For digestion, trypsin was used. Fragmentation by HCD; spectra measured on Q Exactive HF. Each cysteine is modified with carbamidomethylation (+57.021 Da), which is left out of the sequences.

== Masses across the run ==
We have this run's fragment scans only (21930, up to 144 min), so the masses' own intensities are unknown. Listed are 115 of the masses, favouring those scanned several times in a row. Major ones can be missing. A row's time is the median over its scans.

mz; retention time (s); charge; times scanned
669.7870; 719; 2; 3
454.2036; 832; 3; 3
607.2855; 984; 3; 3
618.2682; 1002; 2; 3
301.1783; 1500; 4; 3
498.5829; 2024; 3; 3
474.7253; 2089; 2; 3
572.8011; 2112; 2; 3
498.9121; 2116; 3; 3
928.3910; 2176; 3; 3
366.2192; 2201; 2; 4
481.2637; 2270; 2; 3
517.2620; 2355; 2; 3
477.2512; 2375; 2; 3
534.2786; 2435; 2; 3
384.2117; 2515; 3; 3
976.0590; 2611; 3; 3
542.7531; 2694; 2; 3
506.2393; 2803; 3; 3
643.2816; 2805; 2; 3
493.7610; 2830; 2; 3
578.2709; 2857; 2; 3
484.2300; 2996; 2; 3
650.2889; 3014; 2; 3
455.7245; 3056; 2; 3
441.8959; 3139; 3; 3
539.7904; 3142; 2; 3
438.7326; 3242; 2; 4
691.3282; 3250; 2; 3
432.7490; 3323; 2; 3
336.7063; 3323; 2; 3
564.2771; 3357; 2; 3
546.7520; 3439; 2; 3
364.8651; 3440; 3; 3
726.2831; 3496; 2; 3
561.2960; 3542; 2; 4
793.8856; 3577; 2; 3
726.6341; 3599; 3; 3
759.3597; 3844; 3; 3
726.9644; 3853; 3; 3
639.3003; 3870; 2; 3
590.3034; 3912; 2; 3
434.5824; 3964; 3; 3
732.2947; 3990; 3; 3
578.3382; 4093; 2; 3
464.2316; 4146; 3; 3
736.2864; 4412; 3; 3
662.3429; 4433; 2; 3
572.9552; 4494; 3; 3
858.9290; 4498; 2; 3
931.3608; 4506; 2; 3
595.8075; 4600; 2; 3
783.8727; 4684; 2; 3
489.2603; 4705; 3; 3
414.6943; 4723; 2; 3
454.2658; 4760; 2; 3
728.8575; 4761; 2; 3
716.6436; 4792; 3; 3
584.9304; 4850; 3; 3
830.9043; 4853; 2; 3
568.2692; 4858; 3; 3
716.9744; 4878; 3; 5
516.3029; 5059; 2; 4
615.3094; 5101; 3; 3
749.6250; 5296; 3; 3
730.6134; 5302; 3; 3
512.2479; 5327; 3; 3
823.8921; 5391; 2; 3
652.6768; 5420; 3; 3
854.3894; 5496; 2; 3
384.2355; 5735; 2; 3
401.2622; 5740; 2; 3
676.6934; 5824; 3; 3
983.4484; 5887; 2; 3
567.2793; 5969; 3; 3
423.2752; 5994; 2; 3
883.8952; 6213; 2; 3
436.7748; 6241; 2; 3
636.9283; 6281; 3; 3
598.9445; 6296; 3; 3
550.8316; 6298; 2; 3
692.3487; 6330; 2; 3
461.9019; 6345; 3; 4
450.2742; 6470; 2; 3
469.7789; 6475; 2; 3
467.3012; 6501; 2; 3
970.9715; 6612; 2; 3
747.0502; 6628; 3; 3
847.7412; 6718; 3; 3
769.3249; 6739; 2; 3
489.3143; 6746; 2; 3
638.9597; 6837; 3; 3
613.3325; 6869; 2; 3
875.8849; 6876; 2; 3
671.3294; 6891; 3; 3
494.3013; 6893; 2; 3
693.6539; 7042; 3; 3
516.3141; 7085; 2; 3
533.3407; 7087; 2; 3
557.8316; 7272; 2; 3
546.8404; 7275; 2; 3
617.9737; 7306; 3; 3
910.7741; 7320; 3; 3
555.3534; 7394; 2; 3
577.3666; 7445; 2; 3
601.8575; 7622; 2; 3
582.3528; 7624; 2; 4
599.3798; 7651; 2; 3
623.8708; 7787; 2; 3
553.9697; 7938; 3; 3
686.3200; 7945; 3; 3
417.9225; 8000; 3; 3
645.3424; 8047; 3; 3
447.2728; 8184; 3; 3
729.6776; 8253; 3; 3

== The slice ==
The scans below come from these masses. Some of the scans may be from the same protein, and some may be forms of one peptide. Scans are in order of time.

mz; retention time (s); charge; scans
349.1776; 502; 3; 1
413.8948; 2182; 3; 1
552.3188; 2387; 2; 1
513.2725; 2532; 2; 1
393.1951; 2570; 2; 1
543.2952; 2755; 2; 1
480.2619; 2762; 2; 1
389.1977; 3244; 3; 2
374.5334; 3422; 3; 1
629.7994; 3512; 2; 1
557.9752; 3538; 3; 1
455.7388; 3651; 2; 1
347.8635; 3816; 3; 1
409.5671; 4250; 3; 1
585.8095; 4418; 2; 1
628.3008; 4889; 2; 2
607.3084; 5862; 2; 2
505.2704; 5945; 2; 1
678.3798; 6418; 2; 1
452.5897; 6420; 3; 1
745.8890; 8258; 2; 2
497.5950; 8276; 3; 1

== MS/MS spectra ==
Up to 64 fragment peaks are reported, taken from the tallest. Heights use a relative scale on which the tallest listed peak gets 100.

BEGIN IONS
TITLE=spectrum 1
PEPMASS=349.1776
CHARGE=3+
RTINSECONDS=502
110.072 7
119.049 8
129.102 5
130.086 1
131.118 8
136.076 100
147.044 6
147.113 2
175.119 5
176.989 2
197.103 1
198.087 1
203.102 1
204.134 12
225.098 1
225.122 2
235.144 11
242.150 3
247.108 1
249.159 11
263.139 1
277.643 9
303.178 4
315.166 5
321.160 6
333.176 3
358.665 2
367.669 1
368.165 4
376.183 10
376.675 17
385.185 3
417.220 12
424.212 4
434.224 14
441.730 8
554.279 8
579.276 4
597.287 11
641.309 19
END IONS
Peptide candidates:
#1 YLQSHNQR (confidence 0.99)
Annotation: 110.072 [immonium H] | 136.076 [immonium Y] | 175.119 [y1] | 197.103 [int. SH-CO] | 225.098 [int. SH] | 242.150 [int. LQ] | 249.159 [a2] | 277.643 [y4++] | 303.178 [y2] | 321.160 [y5++] | 376.183 [y6-H2O++] | 376.675 [y6-NH3++] | 385.185 [y6++] | 417.220 [y3] | 441.730 [y7++] | 554.279 [y4] | 641.309 [y5]

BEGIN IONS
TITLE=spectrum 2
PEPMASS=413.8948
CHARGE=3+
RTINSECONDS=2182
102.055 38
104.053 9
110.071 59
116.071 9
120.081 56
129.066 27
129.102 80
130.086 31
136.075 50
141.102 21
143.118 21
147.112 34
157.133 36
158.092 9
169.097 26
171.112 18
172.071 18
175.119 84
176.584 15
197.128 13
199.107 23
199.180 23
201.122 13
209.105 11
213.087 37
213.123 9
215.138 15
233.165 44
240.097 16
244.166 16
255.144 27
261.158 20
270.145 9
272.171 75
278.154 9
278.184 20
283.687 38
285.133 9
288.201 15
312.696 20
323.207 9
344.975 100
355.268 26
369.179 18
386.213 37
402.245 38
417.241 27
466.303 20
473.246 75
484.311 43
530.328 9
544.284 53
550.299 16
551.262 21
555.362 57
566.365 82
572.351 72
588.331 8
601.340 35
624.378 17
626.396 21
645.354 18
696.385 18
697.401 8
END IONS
Peptide candidates:
#1 KLIEPDASNPR (confidence 0.99)
Annotation: 102.055 [immonium E] | 158.092 [y1-NH3] | 175.119 [y1] | 255.144 [y2-NH3] | 272.171 [y2] | 355.268 [b3] | 386.213 [y3] | 466.303 [b4-H2O] | 473.246 [y4] | 484.311 [b4] | 544.284 [y5] | 696.385 [b6]

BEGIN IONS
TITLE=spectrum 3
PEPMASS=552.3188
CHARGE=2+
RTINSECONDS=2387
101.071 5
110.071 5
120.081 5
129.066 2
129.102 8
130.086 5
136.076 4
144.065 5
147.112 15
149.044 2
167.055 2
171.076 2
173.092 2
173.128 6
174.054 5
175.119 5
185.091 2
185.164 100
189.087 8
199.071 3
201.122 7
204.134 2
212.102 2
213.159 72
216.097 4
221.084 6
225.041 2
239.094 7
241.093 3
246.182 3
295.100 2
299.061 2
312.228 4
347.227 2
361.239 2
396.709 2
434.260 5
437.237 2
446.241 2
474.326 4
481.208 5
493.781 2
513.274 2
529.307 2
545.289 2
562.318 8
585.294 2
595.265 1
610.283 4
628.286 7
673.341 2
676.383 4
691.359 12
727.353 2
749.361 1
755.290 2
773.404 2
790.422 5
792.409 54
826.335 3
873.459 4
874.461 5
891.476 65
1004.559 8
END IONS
Peptide candidates:
#1 VLVTEQSTVK (confidence 0.99)
Annotation: 101.071 [immonium Q] | 129.102 [y1-H2O] | 130.086 [y1-NH3] | 147.112 [y1] | 171.076 [int. ST-H2O] | 173.128 [int. VT-CO] | 185.164 [a2] | 189.087 [int. ST] | 201.122 [int. VT] | 213.159 [b2] | 216.097 [int. QS] | 246.182 [y2] | 312.228 [b3] | 347.227 [y3] | 396.709 [y7++] | 434.260 [y4] | 437.237 [y8-H2O++] | 446.241 [y8++] | 493.781 [y9-H2O++] | 545.289 [y5-NH3] | 562.318 [y5] | 691.359 [y6] | 792.409 [y7] | 873.459 [y8-H2O] | 891.476 [y8] | 1004.559 [y9]

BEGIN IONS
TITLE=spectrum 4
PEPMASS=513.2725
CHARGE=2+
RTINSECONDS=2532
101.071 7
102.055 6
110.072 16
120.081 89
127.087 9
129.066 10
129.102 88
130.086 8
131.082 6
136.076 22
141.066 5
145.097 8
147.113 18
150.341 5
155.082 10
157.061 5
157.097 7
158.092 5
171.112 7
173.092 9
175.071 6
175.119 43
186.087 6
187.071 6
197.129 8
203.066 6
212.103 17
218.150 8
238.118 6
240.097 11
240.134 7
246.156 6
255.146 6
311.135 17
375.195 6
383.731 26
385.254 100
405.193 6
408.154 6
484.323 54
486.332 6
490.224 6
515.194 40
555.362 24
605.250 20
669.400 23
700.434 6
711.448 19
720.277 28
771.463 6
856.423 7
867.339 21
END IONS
Peptide candidates:
#1 SDGPNAVPLR (confidence 0.99)
Annotation: 158.092 [y1-NH3] | 175.071 [a2] | 175.119 [y1] | 203.066 [b2] | 383.731 [y7++] | 385.254 [y3] | 484.323 [y4] | 555.362 [y5] | 669.400 [y6]

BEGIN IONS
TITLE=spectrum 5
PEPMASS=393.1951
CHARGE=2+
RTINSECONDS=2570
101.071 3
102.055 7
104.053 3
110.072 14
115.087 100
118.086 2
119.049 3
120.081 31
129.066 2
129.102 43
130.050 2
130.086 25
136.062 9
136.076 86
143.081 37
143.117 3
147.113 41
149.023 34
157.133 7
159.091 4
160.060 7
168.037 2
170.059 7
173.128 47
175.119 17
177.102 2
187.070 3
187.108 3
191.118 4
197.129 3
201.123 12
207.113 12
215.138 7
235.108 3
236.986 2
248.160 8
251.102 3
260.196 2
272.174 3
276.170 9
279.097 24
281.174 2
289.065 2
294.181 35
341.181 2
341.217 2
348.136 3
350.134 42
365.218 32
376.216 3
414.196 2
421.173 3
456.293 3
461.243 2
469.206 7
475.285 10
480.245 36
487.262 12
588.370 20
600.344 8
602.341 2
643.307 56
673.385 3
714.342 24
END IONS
Peptide candidates:
#1 AAYDAFK (confidence 0.99)
Annotation: 115.087 [a2] | 120.081 [immonium F] | 129.102 [y1-H2O] | 130.086 [y1-NH3] | 136.076 [immonium Y] | 143.081 [b2] | 147.113 [y1] | 187.070 [int. DA] | 207.113 [int. AY-CO] | 235.108 [int. AY] | 251.102 [int. YD-CO] | 276.170 [y2-H2O] | 279.097 [int. YD] | 294.181 [y2] | 350.134 [int. AYD] | 365.218 [y3] | 421.173 [b4] | 480.245 [y4] | 643.307 [y5] | 714.342 [y6]

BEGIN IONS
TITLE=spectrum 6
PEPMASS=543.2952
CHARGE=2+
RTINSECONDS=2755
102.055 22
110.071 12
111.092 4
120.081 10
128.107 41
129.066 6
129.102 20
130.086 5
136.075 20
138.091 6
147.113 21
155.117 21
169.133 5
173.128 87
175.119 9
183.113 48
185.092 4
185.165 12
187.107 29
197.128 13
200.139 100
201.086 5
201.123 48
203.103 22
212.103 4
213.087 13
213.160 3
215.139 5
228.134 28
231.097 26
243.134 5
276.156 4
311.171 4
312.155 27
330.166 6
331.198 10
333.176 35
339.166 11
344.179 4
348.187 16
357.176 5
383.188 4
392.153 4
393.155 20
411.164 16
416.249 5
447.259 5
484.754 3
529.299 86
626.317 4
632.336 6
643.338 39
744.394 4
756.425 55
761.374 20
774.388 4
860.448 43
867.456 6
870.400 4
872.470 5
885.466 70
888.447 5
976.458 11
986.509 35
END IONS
Peptide candidates:
#1 VTELNPVGEK (confidence 0.99)
Annotation: 102.055 [immonium E] | 129.102 [y1-H2O] | 130.086 [y1-NH3] | 147.113 [y1] | 169.133 [int. PV-CO] | 173.128 [a2] | 183.113 [b2-H2O] | 197.128 [int. PV] | 200.139 [int. LN-CO] | 201.123 [b2] | 203.103 [int. TE-CO] | 212.103 [int. NP] | 213.087 [int. TE-H2O] | 215.139 [int. EL-CO] | 228.134 [int. LN] | 231.097 [int. TE] | 243.134 [int. EL] | 276.156 [y2] | 311.171 [int. NPV] | 312.155 [b3-H2O] | 330.166 [b3] | 333.176 [y3] | 339.166 [int. ELN-H2O] | 344.179 [int. TEL] | 357.176 [int. ELN] | 484.754 [y9-H2O++] | 529.299 [y5] | 626.317 [y6-NH3] | 643.338 [y6] | 756.425 [y7] | 867.456 [y8-H2O] | 885.466 [y8] | 986.509 [y9]

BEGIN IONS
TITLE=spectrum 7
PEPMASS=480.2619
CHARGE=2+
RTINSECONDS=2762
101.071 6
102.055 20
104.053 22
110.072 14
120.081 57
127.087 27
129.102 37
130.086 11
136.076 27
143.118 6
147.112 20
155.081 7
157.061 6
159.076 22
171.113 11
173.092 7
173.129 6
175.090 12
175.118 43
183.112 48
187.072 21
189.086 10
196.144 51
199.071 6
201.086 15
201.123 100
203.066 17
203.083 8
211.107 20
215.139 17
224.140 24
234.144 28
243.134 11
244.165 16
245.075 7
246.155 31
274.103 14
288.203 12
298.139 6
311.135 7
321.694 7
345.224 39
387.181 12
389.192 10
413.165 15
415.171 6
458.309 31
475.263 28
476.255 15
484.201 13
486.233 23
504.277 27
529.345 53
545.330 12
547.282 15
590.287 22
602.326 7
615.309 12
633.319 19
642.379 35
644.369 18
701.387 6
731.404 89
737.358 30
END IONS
Peptide candidates:
#1 EVSDALVAR (confidence 0.99)
Annotation: 102.055 [a1] | 175.118 [y1] | 201.123 [a2] | 211.107 [b2-H2O] | 246.155 [y2] | 274.103 [int. SDA] | 298.139 [b3-H2O] | 345.224 [y3] | 413.165 [b4-H2O] | 458.309 [y4] | 484.201 [b5-H2O] | 529.345 [y5] | 644.369 [y6] | 731.404 [y7]

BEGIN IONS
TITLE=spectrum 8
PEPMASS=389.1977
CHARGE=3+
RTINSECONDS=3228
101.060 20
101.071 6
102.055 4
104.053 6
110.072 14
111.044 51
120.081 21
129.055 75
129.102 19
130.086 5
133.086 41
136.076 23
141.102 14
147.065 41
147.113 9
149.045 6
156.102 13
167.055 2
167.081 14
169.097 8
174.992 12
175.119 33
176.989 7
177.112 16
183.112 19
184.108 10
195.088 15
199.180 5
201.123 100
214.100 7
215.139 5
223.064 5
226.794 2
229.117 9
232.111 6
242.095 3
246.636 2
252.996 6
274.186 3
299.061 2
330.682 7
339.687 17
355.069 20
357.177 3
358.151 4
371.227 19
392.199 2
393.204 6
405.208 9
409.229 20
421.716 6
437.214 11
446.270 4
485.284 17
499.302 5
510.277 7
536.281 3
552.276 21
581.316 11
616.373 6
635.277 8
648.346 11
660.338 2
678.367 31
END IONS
Peptide candidates:
#1 DIQMPATPHR (confidence 0.99)
Annotation: 101.071 [immonium Q] | 104.053 [immonium M] | 110.072 [immonium H] | 175.119 [y1] | 201.123 [a2] | 229.117 [b2] | 246.636 [y4-H2O++] | 330.682 [y6-H2O++] | 339.687 [y6++] | 357.177 [b3] | 392.199 [y3-NH3] | 405.208 [y7++] | 409.229 [y3] | 510.277 [y4] | 581.316 [y5] | 678.367 [y6]

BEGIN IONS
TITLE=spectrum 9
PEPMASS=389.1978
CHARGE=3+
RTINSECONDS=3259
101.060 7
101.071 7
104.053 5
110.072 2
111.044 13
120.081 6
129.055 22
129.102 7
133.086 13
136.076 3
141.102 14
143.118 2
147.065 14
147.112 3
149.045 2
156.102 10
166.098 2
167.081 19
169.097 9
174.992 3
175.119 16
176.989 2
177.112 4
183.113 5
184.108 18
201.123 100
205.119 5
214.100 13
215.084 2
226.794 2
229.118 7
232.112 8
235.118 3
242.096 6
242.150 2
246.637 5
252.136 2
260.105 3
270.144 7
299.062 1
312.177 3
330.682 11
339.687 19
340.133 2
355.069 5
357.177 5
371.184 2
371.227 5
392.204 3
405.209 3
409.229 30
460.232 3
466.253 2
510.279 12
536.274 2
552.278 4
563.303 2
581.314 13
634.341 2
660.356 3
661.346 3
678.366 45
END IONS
The same precursor as scan 8. Recurring here: scan 8's b3, y1, y3, y4, y5, y6, y6++ and y7++.
Peptide candidates:
#1 DIQMPATPHR (confidence 0.99)
Annotation: 101.071 [immonium Q] | 104.053 [immonium M] | 110.072 [immonium H] | 141.102 [int. PA-CO] | 169.097 [int. PA] | 175.119 [y1] | 201.123 [a2] | 205.119 [y3++] | 229.118 [b2] | 232.112 [int. QM-CO] | 235.118 [int. PH] | 242.150 [int. IQ] | 246.637 [y4-H2O++] | 252.136 [int. PAT-H2O] | 260.105 [int. QM] | 270.144 [int. PAT] | 312.177 [y2] | 330.682 [y6-H2O++] | 339.687 [y6++] | 357.177 [b3] | 392.204 [y3-NH3] | 405.209 [y7++] | 409.229 [y3] | 460.232 [y8-H2O++] | 510.279 [y4] | 563.303 [y5-H2O] | 581.314 [y5] | 660.356 [y6-H2O] | 661.346 [y6-NH3] | 678.366 [y6]

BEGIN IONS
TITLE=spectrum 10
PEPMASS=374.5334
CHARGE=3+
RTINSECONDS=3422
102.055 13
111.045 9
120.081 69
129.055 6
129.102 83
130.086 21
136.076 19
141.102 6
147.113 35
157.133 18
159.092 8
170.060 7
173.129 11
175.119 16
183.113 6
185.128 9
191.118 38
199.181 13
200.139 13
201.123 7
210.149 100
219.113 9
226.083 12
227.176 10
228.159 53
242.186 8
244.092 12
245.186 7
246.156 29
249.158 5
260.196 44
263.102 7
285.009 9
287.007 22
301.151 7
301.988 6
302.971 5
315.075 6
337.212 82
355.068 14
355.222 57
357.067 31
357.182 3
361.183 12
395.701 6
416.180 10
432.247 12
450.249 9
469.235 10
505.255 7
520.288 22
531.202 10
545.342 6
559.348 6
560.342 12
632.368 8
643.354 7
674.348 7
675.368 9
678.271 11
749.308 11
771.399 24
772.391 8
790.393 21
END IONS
Peptide candidates:
#1 IAFDDKGDLK (confidence 0.99)
Annotation: 120.081 [immonium F] | 129.102 [y1-H2O] | 130.086 [y1-NH3] | 147.113 [y1] | 157.133 [a2] | 185.128 [b2] | 242.186 [y2-H2O] | 260.196 [y2] | 301.151 [int. DKG] | 395.701 [y7++] | 416.180 [int. DDKG] | 432.247 [y4] | 469.235 [y8++] | 560.342 [y5] | 675.368 [y6] | 772.391 [y7-H2O] | 790.393 [y7]

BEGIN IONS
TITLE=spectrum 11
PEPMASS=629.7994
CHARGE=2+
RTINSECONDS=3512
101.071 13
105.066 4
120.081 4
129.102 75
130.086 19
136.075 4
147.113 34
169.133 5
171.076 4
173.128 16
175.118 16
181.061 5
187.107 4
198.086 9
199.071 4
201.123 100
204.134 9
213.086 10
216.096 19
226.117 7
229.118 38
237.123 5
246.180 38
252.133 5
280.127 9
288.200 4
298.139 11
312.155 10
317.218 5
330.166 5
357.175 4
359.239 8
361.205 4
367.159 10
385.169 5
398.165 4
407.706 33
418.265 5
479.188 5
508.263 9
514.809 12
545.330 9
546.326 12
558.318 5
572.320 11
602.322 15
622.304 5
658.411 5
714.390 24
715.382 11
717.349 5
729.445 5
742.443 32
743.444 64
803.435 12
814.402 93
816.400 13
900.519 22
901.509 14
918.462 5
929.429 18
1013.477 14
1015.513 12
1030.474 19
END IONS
Peptide candidates:
#1 DLTDPDQDALR (confidence 0.99)
Annotation: 101.071 [immonium Q] | 175.118 [y1] | 201.123 [a2] | 229.118 [b2] | 288.200 [y2] | 312.155 [b3-H2O] | 330.166 [b3] | 359.239 [y3] | 407.706 [y7++] | 602.322 [y5] | 717.349 [y6] | 814.402 [y7] | 929.429 [y8] | 1030.474 [y9]

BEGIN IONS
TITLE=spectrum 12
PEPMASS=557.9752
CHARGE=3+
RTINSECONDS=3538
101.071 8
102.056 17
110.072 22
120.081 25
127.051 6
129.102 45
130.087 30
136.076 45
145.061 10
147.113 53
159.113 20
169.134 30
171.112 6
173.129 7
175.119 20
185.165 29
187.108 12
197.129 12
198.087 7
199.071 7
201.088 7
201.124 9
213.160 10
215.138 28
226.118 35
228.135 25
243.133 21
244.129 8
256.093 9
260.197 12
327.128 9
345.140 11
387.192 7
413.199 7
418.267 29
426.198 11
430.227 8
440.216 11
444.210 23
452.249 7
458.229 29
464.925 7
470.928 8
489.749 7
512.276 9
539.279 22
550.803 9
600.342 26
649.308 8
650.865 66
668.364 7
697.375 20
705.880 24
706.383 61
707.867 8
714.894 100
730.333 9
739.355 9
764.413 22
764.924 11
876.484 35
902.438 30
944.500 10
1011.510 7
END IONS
Peptide candidates:
#1 GSVQTVRPLSNDTGIK (confidence 0.90)
Annotation: 101.071 [immonium Q] | 127.051 [b2-H2O] | 129.102 [y1-H2O] | 130.087 [y1-NH3] | 145.061 [b2] | 147.113 [y1] | 159.113 [y3++] | 171.112 [int. GI] | 187.108 [int. SV] | 201.124 [y4-NH3++] | 226.118 [b3-H2O] | 228.135 [int. VQ] | 244.129 [b3] | 260.197 [y2] | 418.267 [y4] | 550.803 [y10++] | 600.342 [y11++] | 650.865 [y12++] | 706.383 [y13-NH3++] | 714.894 [y13++] | 944.500 [y9]

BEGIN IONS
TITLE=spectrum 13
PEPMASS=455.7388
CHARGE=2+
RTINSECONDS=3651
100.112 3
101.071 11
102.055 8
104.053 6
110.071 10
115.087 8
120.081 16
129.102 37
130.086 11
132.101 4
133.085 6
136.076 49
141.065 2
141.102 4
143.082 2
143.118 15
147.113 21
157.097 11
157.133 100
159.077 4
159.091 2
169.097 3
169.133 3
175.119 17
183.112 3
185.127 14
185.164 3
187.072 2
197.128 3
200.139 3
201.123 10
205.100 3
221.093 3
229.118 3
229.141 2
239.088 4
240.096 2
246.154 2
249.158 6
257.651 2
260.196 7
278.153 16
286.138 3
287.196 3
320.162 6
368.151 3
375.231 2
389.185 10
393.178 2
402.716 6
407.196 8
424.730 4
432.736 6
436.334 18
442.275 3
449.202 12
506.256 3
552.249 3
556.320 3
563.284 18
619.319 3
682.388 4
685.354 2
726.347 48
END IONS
Peptide candidates:
#1 AIYGVEMK (confidence 0.99)
Annotation: 102.055 [immonium E] | 104.053 [immonium M] | 129.102 [y1-H2O] | 130.086 [y1-NH3] | 136.076 [immonium Y] | 147.113 [y1] | 157.097 [int. GV] | 157.133 [a2] | 185.127 [b2] | 201.123 [int. VE-CO] | 221.093 [int. YG] | 229.118 [int. VE] | 278.153 [y2] | 286.138 [int. GVE] | 320.162 [int. YGV] | 389.185 [y3-H2O] | 407.196 [y3] | 449.202 [int. YGVE] | 506.256 [y4] | 563.284 [y5] | 726.347 [y6]

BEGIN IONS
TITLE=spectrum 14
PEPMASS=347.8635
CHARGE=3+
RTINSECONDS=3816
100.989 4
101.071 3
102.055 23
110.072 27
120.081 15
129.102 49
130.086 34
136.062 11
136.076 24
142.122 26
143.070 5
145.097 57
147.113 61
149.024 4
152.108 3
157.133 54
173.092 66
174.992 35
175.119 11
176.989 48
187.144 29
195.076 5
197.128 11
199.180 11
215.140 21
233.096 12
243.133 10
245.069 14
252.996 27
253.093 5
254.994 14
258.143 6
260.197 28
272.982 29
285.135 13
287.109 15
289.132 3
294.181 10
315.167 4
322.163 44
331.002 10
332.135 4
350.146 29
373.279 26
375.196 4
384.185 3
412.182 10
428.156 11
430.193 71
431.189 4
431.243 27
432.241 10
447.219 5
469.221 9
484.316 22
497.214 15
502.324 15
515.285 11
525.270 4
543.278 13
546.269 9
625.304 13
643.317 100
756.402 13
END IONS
Peptide candidates:
#1 ITAIPDHFK (confidence 0.99)
Annotation: 110.072 [immonium H] | 120.081 [immonium F] | 129.102 [y1-H2O] | 130.086 [y1-NH3] | 147.113 [y1] | 187.144 [a2] | 197.128 [b2-H2O] | 215.140 [b2] | 294.181 [y2] | 322.163 [y5++] | 350.146 [int. PDH] | 431.243 [y3] | 497.214 [int. PDHF] | 546.269 [y4] | 625.304 [y5-H2O] | 643.317 [y5] | 756.402 [y6]

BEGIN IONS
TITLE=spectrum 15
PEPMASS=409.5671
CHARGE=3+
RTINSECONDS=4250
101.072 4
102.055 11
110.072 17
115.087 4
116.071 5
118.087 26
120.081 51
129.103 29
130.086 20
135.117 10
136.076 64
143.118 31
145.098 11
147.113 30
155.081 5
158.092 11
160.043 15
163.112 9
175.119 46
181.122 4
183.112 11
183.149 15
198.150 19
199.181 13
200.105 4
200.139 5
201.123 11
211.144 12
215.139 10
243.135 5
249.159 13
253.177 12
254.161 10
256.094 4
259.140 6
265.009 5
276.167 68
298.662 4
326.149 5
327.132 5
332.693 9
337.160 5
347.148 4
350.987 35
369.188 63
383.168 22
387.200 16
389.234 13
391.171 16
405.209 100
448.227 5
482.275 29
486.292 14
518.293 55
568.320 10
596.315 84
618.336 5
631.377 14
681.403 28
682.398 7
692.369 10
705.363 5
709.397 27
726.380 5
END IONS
Peptide candidates:
#1 RPDINLIETR (confidence 0.99)
Annotation: 102.055 [immonium E] | 158.092 [y1-NH3] | 175.119 [y1] | 215.139 [int. IE-CO] | 243.135 [int. IE] | 254.161 [b2] | 259.140 [y2-NH3] | 276.167 [y2] | 298.662 [b5++] | 369.188 [b3] | 387.200 [y3-H2O] | 405.209 [y3] | 482.275 [b4] | 518.293 [y4] | 568.320 [a5] | 596.315 [b5] | 631.377 [y5] | 681.403 [a6] | 692.369 [b6-NH3] | 709.397 [b6]

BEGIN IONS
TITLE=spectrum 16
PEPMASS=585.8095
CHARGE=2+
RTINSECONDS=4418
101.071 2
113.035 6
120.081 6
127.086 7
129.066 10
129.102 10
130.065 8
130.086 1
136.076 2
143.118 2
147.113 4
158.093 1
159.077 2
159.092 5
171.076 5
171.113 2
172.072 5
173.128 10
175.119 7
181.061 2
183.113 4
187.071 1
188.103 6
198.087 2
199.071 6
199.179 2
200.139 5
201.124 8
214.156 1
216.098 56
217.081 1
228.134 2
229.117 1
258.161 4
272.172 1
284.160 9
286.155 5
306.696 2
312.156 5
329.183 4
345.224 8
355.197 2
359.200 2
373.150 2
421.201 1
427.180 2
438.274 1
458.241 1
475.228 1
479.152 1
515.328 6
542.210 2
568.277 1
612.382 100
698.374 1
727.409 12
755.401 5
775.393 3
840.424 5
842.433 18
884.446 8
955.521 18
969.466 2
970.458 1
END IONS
Peptide candidates:
#1 TNLDDPGIGLR (confidence 0.99)
Annotation: 143.118 [int. GI-CO] | 158.093 [y1-NH3] | 171.113 [int. GI] | 175.119 [y1] | 188.103 [a2] | 198.087 [b2-H2O] | 199.071 [b2-NH3] | 200.139 [int. NL-CO] | 201.124 [int. LD-CO] | 216.098 [b2] | 228.134 [int. NL] | 229.117 [int. LD] | 306.696 [y6++] | 312.156 [b3-NH3] | 329.183 [b3] | 345.224 [y3] | 427.180 [b4-NH3] | 438.274 [int. PGIGL] | 515.328 [y5] | 542.210 [b5-NH3] | 612.382 [y6] | 727.409 [y7] | 842.433 [y8] | 955.521 [y9]

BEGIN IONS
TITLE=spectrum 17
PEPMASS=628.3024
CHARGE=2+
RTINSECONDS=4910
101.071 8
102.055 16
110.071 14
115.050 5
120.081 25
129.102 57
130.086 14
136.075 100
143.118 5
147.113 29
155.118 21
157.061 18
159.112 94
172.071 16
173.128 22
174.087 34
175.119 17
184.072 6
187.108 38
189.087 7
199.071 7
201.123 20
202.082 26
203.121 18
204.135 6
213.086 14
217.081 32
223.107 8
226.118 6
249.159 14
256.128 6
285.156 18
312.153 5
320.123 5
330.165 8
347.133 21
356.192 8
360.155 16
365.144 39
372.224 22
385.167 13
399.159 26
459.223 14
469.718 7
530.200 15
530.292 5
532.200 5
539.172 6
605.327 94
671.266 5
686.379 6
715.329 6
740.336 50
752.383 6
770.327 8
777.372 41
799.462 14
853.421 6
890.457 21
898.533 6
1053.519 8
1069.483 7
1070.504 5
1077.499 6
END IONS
Peptide candidates:
#1 NSYLGDPDFVK isolated at M+1 (confidence 0.99)
Annotation: 120.081 [immonium F] | 129.102 [y1-H2O] | 130.086 [y1-NH3] | 136.075 [immonium Y] | 147.113 [y1] | 174.087 [a2] | 184.072 [b2-H2O] | 202.082 [b2] | 347.133 [b3-H2O] | 360.155 [int. PDF] | 365.144 [b3] | 459.223 [int. PDFV] | 605.327 [y5] | 777.372 [y7] | 890.457 [y8] | 1053.519 [y9]

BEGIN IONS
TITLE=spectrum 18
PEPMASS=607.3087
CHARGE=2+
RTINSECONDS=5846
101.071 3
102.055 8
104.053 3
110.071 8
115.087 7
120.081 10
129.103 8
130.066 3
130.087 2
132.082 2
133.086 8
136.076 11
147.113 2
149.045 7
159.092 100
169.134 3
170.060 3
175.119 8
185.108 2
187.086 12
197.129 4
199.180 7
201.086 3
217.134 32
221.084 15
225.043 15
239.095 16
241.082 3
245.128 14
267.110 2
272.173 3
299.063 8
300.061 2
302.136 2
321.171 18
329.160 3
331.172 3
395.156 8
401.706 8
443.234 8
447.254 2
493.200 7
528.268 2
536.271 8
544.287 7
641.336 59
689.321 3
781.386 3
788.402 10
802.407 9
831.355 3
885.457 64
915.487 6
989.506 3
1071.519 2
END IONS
Peptide candidates:
#1 AAWPFPTGNRP (confidence 0.99)
Annotation: 115.087 [a2] | 120.081 [immonium F] | 159.092 [immonium W] | 217.134 [int. PF-CO] | 245.128 [int. PF] | 272.173 [y2] | 321.171 [y6++] | 329.160 [b3] | 443.234 [y4] | 536.271 [y9++] | 544.287 [y5] | 641.336 [y6] | 788.402 [y7] | 885.457 [y8]

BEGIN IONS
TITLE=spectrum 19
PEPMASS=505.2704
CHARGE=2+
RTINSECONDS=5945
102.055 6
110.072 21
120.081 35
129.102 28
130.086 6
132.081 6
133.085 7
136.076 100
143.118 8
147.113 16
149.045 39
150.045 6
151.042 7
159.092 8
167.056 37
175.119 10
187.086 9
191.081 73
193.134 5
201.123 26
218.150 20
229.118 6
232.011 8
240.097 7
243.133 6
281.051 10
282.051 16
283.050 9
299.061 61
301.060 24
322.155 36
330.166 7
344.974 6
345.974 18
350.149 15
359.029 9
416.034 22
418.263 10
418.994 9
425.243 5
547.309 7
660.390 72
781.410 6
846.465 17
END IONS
Peptide candidates:
#1 YWLESIAK (confidence 0.99)
Annotation: 102.055 [immonium E] | 129.102 [y1-H2O] | 130.086 [y1-NH3] | 136.076 [immonium Y] | 147.113 [y1] | 159.092 [immonium W] | 201.123 [y2-NH3] | 218.150 [y2] | 322.155 [a2] | 330.166 [int. LES] | 350.149 [b2] | 418.263 [y4] | 547.309 [y5] | 660.390 [y6] | 846.465 [y7]

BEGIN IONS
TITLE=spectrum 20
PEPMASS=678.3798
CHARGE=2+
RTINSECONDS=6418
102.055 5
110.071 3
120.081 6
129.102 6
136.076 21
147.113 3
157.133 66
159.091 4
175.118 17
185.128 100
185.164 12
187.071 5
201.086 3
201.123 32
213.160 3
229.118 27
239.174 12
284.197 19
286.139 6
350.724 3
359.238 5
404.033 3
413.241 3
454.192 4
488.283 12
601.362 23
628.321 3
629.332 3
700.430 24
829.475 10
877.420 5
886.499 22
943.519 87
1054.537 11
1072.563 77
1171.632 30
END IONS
Peptide candidates:
#1 ALVEGGEVIEALR (confidence 0.99)
Annotation: 102.055 [immonium E] | 157.133 [a2] | 175.118 [y1] | 185.128 [b2] | 185.164 [int. LV-CO] | 187.071 [int. EG] | 201.086 [int. EA] | 201.123 [int. VE-CO] | 213.160 [int. LV] | 229.118 [int. VE] | 284.197 [b3] | 286.139 [int. VEG] | 350.724 [y6++] | 359.238 [y3] | 413.241 [b4] | 488.283 [y4] | 601.362 [y5] | 700.430 [y6] | 829.475 [y7] | 886.499 [y8] | 943.519 [y9] | 1054.537 [y10-H2O] | 1072.563 [y10] | 1171.632 [y11]

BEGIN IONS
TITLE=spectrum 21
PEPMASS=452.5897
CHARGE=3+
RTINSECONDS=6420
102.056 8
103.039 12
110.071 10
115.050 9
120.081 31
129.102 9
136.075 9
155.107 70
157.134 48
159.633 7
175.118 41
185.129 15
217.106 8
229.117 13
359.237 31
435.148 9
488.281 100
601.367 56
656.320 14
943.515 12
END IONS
The same neutral mass as scan 20, at another charge and at about the same time. Shared peaks include scan 20's b2, y1, y3, y4, y5 and y9.
Peptide candidates:
#1 ALVEGGEVIEALR (confidence 0.99)
Annotation: 102.056 [immonium E] | 115.050 [int. GG] | 157.134 [a2] | 175.118 [y1] | 185.129 [b2] | 229.117 [int. VE] | 359.237 [y3] | 488.281 [y4] | 601.367 [y5] | 656.320 [b7] | 943.515 [y9]

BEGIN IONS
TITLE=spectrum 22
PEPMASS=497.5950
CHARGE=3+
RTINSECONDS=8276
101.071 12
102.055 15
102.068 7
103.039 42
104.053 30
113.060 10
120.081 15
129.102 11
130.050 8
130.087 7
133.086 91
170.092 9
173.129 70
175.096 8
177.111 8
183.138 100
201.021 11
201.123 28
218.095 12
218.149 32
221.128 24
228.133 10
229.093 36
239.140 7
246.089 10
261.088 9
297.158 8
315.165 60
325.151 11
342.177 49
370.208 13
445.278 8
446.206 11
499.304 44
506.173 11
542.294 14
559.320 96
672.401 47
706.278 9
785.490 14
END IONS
Peptide candidates:
#1 TVNMMELINNIAK (confidence 0.99)
Annotation: 102.055 [immonium E] | 104.053 [immonium M] | 129.102 [y1-H2O] | 130.087 [y1-NH3] | 173.129 [a2] | 201.123 [b2] | 218.095 [int. NM-CO] | 218.149 [y2] | 228.133 [int. IN] | 229.093 [int. NN] | 246.089 [int. NM] | 261.088 [int. ME] | 297.158 [b3-H2O] | 315.165 [b3] | 342.177 [int. INN] | 445.278 [y4] | 446.206 [b4] | 506.173 [int. NMME] | 542.294 [y5-NH3] | 559.320 [y5] | 672.401 [y6] | 785.490 [y7]

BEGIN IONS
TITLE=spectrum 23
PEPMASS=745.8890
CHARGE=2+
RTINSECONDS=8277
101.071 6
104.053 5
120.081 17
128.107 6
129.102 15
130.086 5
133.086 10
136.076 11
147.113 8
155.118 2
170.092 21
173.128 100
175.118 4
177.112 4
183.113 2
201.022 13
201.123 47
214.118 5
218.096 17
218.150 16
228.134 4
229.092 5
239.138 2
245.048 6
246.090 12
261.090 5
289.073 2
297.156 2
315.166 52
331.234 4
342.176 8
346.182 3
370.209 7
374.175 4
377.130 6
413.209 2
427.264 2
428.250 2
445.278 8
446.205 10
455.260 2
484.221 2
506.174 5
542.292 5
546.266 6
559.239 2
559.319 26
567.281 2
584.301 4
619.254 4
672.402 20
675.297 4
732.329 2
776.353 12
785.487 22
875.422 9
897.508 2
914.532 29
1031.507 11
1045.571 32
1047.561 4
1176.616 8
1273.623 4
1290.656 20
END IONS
The same neutral mass as scan 22, in a different charge state and at about the same time. Shared peaks include that scan's b2, b3, b4, y2, y4, y5, y6 and y7.
Peptide candidates:
#1 TVNMMELINNIAK (confidence 0.99)
Annotation: 104.053 [immonium M] | 129.102 [y1-H2O] | 130.086 [y1-NH3] | 147.113 [y1] | 173.128 [a2] | 183.113 [b2-H2O] | 201.123 [b2] | 214.118 [int. VN] | 218.096 [int. NM-CO] | 218.150 [y2] | 228.134 [int. IN] | 229.092 [int. NN] | 246.090 [int. NM] | 261.090 [int. ME] | 297.156 [b3-H2O] | 315.166 [b3] | 331.234 [y3] | 342.176 [int. INN] | 374.175 [int. MEL] | 377.130 [int. NMM] | 427.264 [y4-H2O] | 428.250 [y4-NH3] | 445.278 [y4] | 446.205 [b4] | 455.260 [int. LINN] | 506.174 [int. NMME] | 542.292 [y5-NH3] | 559.239 [b5-H2O] | 559.319 [y5] | 672.402 [y6] | 785.487 [y7] | 897.508 [y8-NH3] | 914.532 [y8] | 1045.571 [y9] | 1176.616 [y10] | 1273.623 [b11] | 1290.656 [y11]

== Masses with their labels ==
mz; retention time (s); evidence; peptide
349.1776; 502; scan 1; YLQSHNQR
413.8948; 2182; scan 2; KLIEPDASNPR
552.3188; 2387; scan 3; VLVTEQSTVK
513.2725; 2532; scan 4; SDGPNAVPLR
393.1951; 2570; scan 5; AAYDAFK
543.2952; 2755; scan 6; VTELNPVGEK
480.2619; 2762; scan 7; EVSDALVAR
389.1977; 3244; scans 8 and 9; DIQMPATPHR
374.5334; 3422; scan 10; IAFDDKGDLK
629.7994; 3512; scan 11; DLTDPDQDALR
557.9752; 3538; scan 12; GSVQTVRPLSNDTGIK
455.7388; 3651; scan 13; AIYGVEMK
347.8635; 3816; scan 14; ITAIPDHFK
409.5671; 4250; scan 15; RPDINLIETR
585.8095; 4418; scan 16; TNLDDPGIGLR
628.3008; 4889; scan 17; NSYLGDPDFVK isolated at M+1
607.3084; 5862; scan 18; AAWPFPTGNRP
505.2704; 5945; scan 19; YWLESIAK
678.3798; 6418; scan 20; ALVEGGEVIEALR
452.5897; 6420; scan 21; ALVEGGEVIEALR
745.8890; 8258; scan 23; TVNMMELINNIAK
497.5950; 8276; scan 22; TVNMMELINNIAK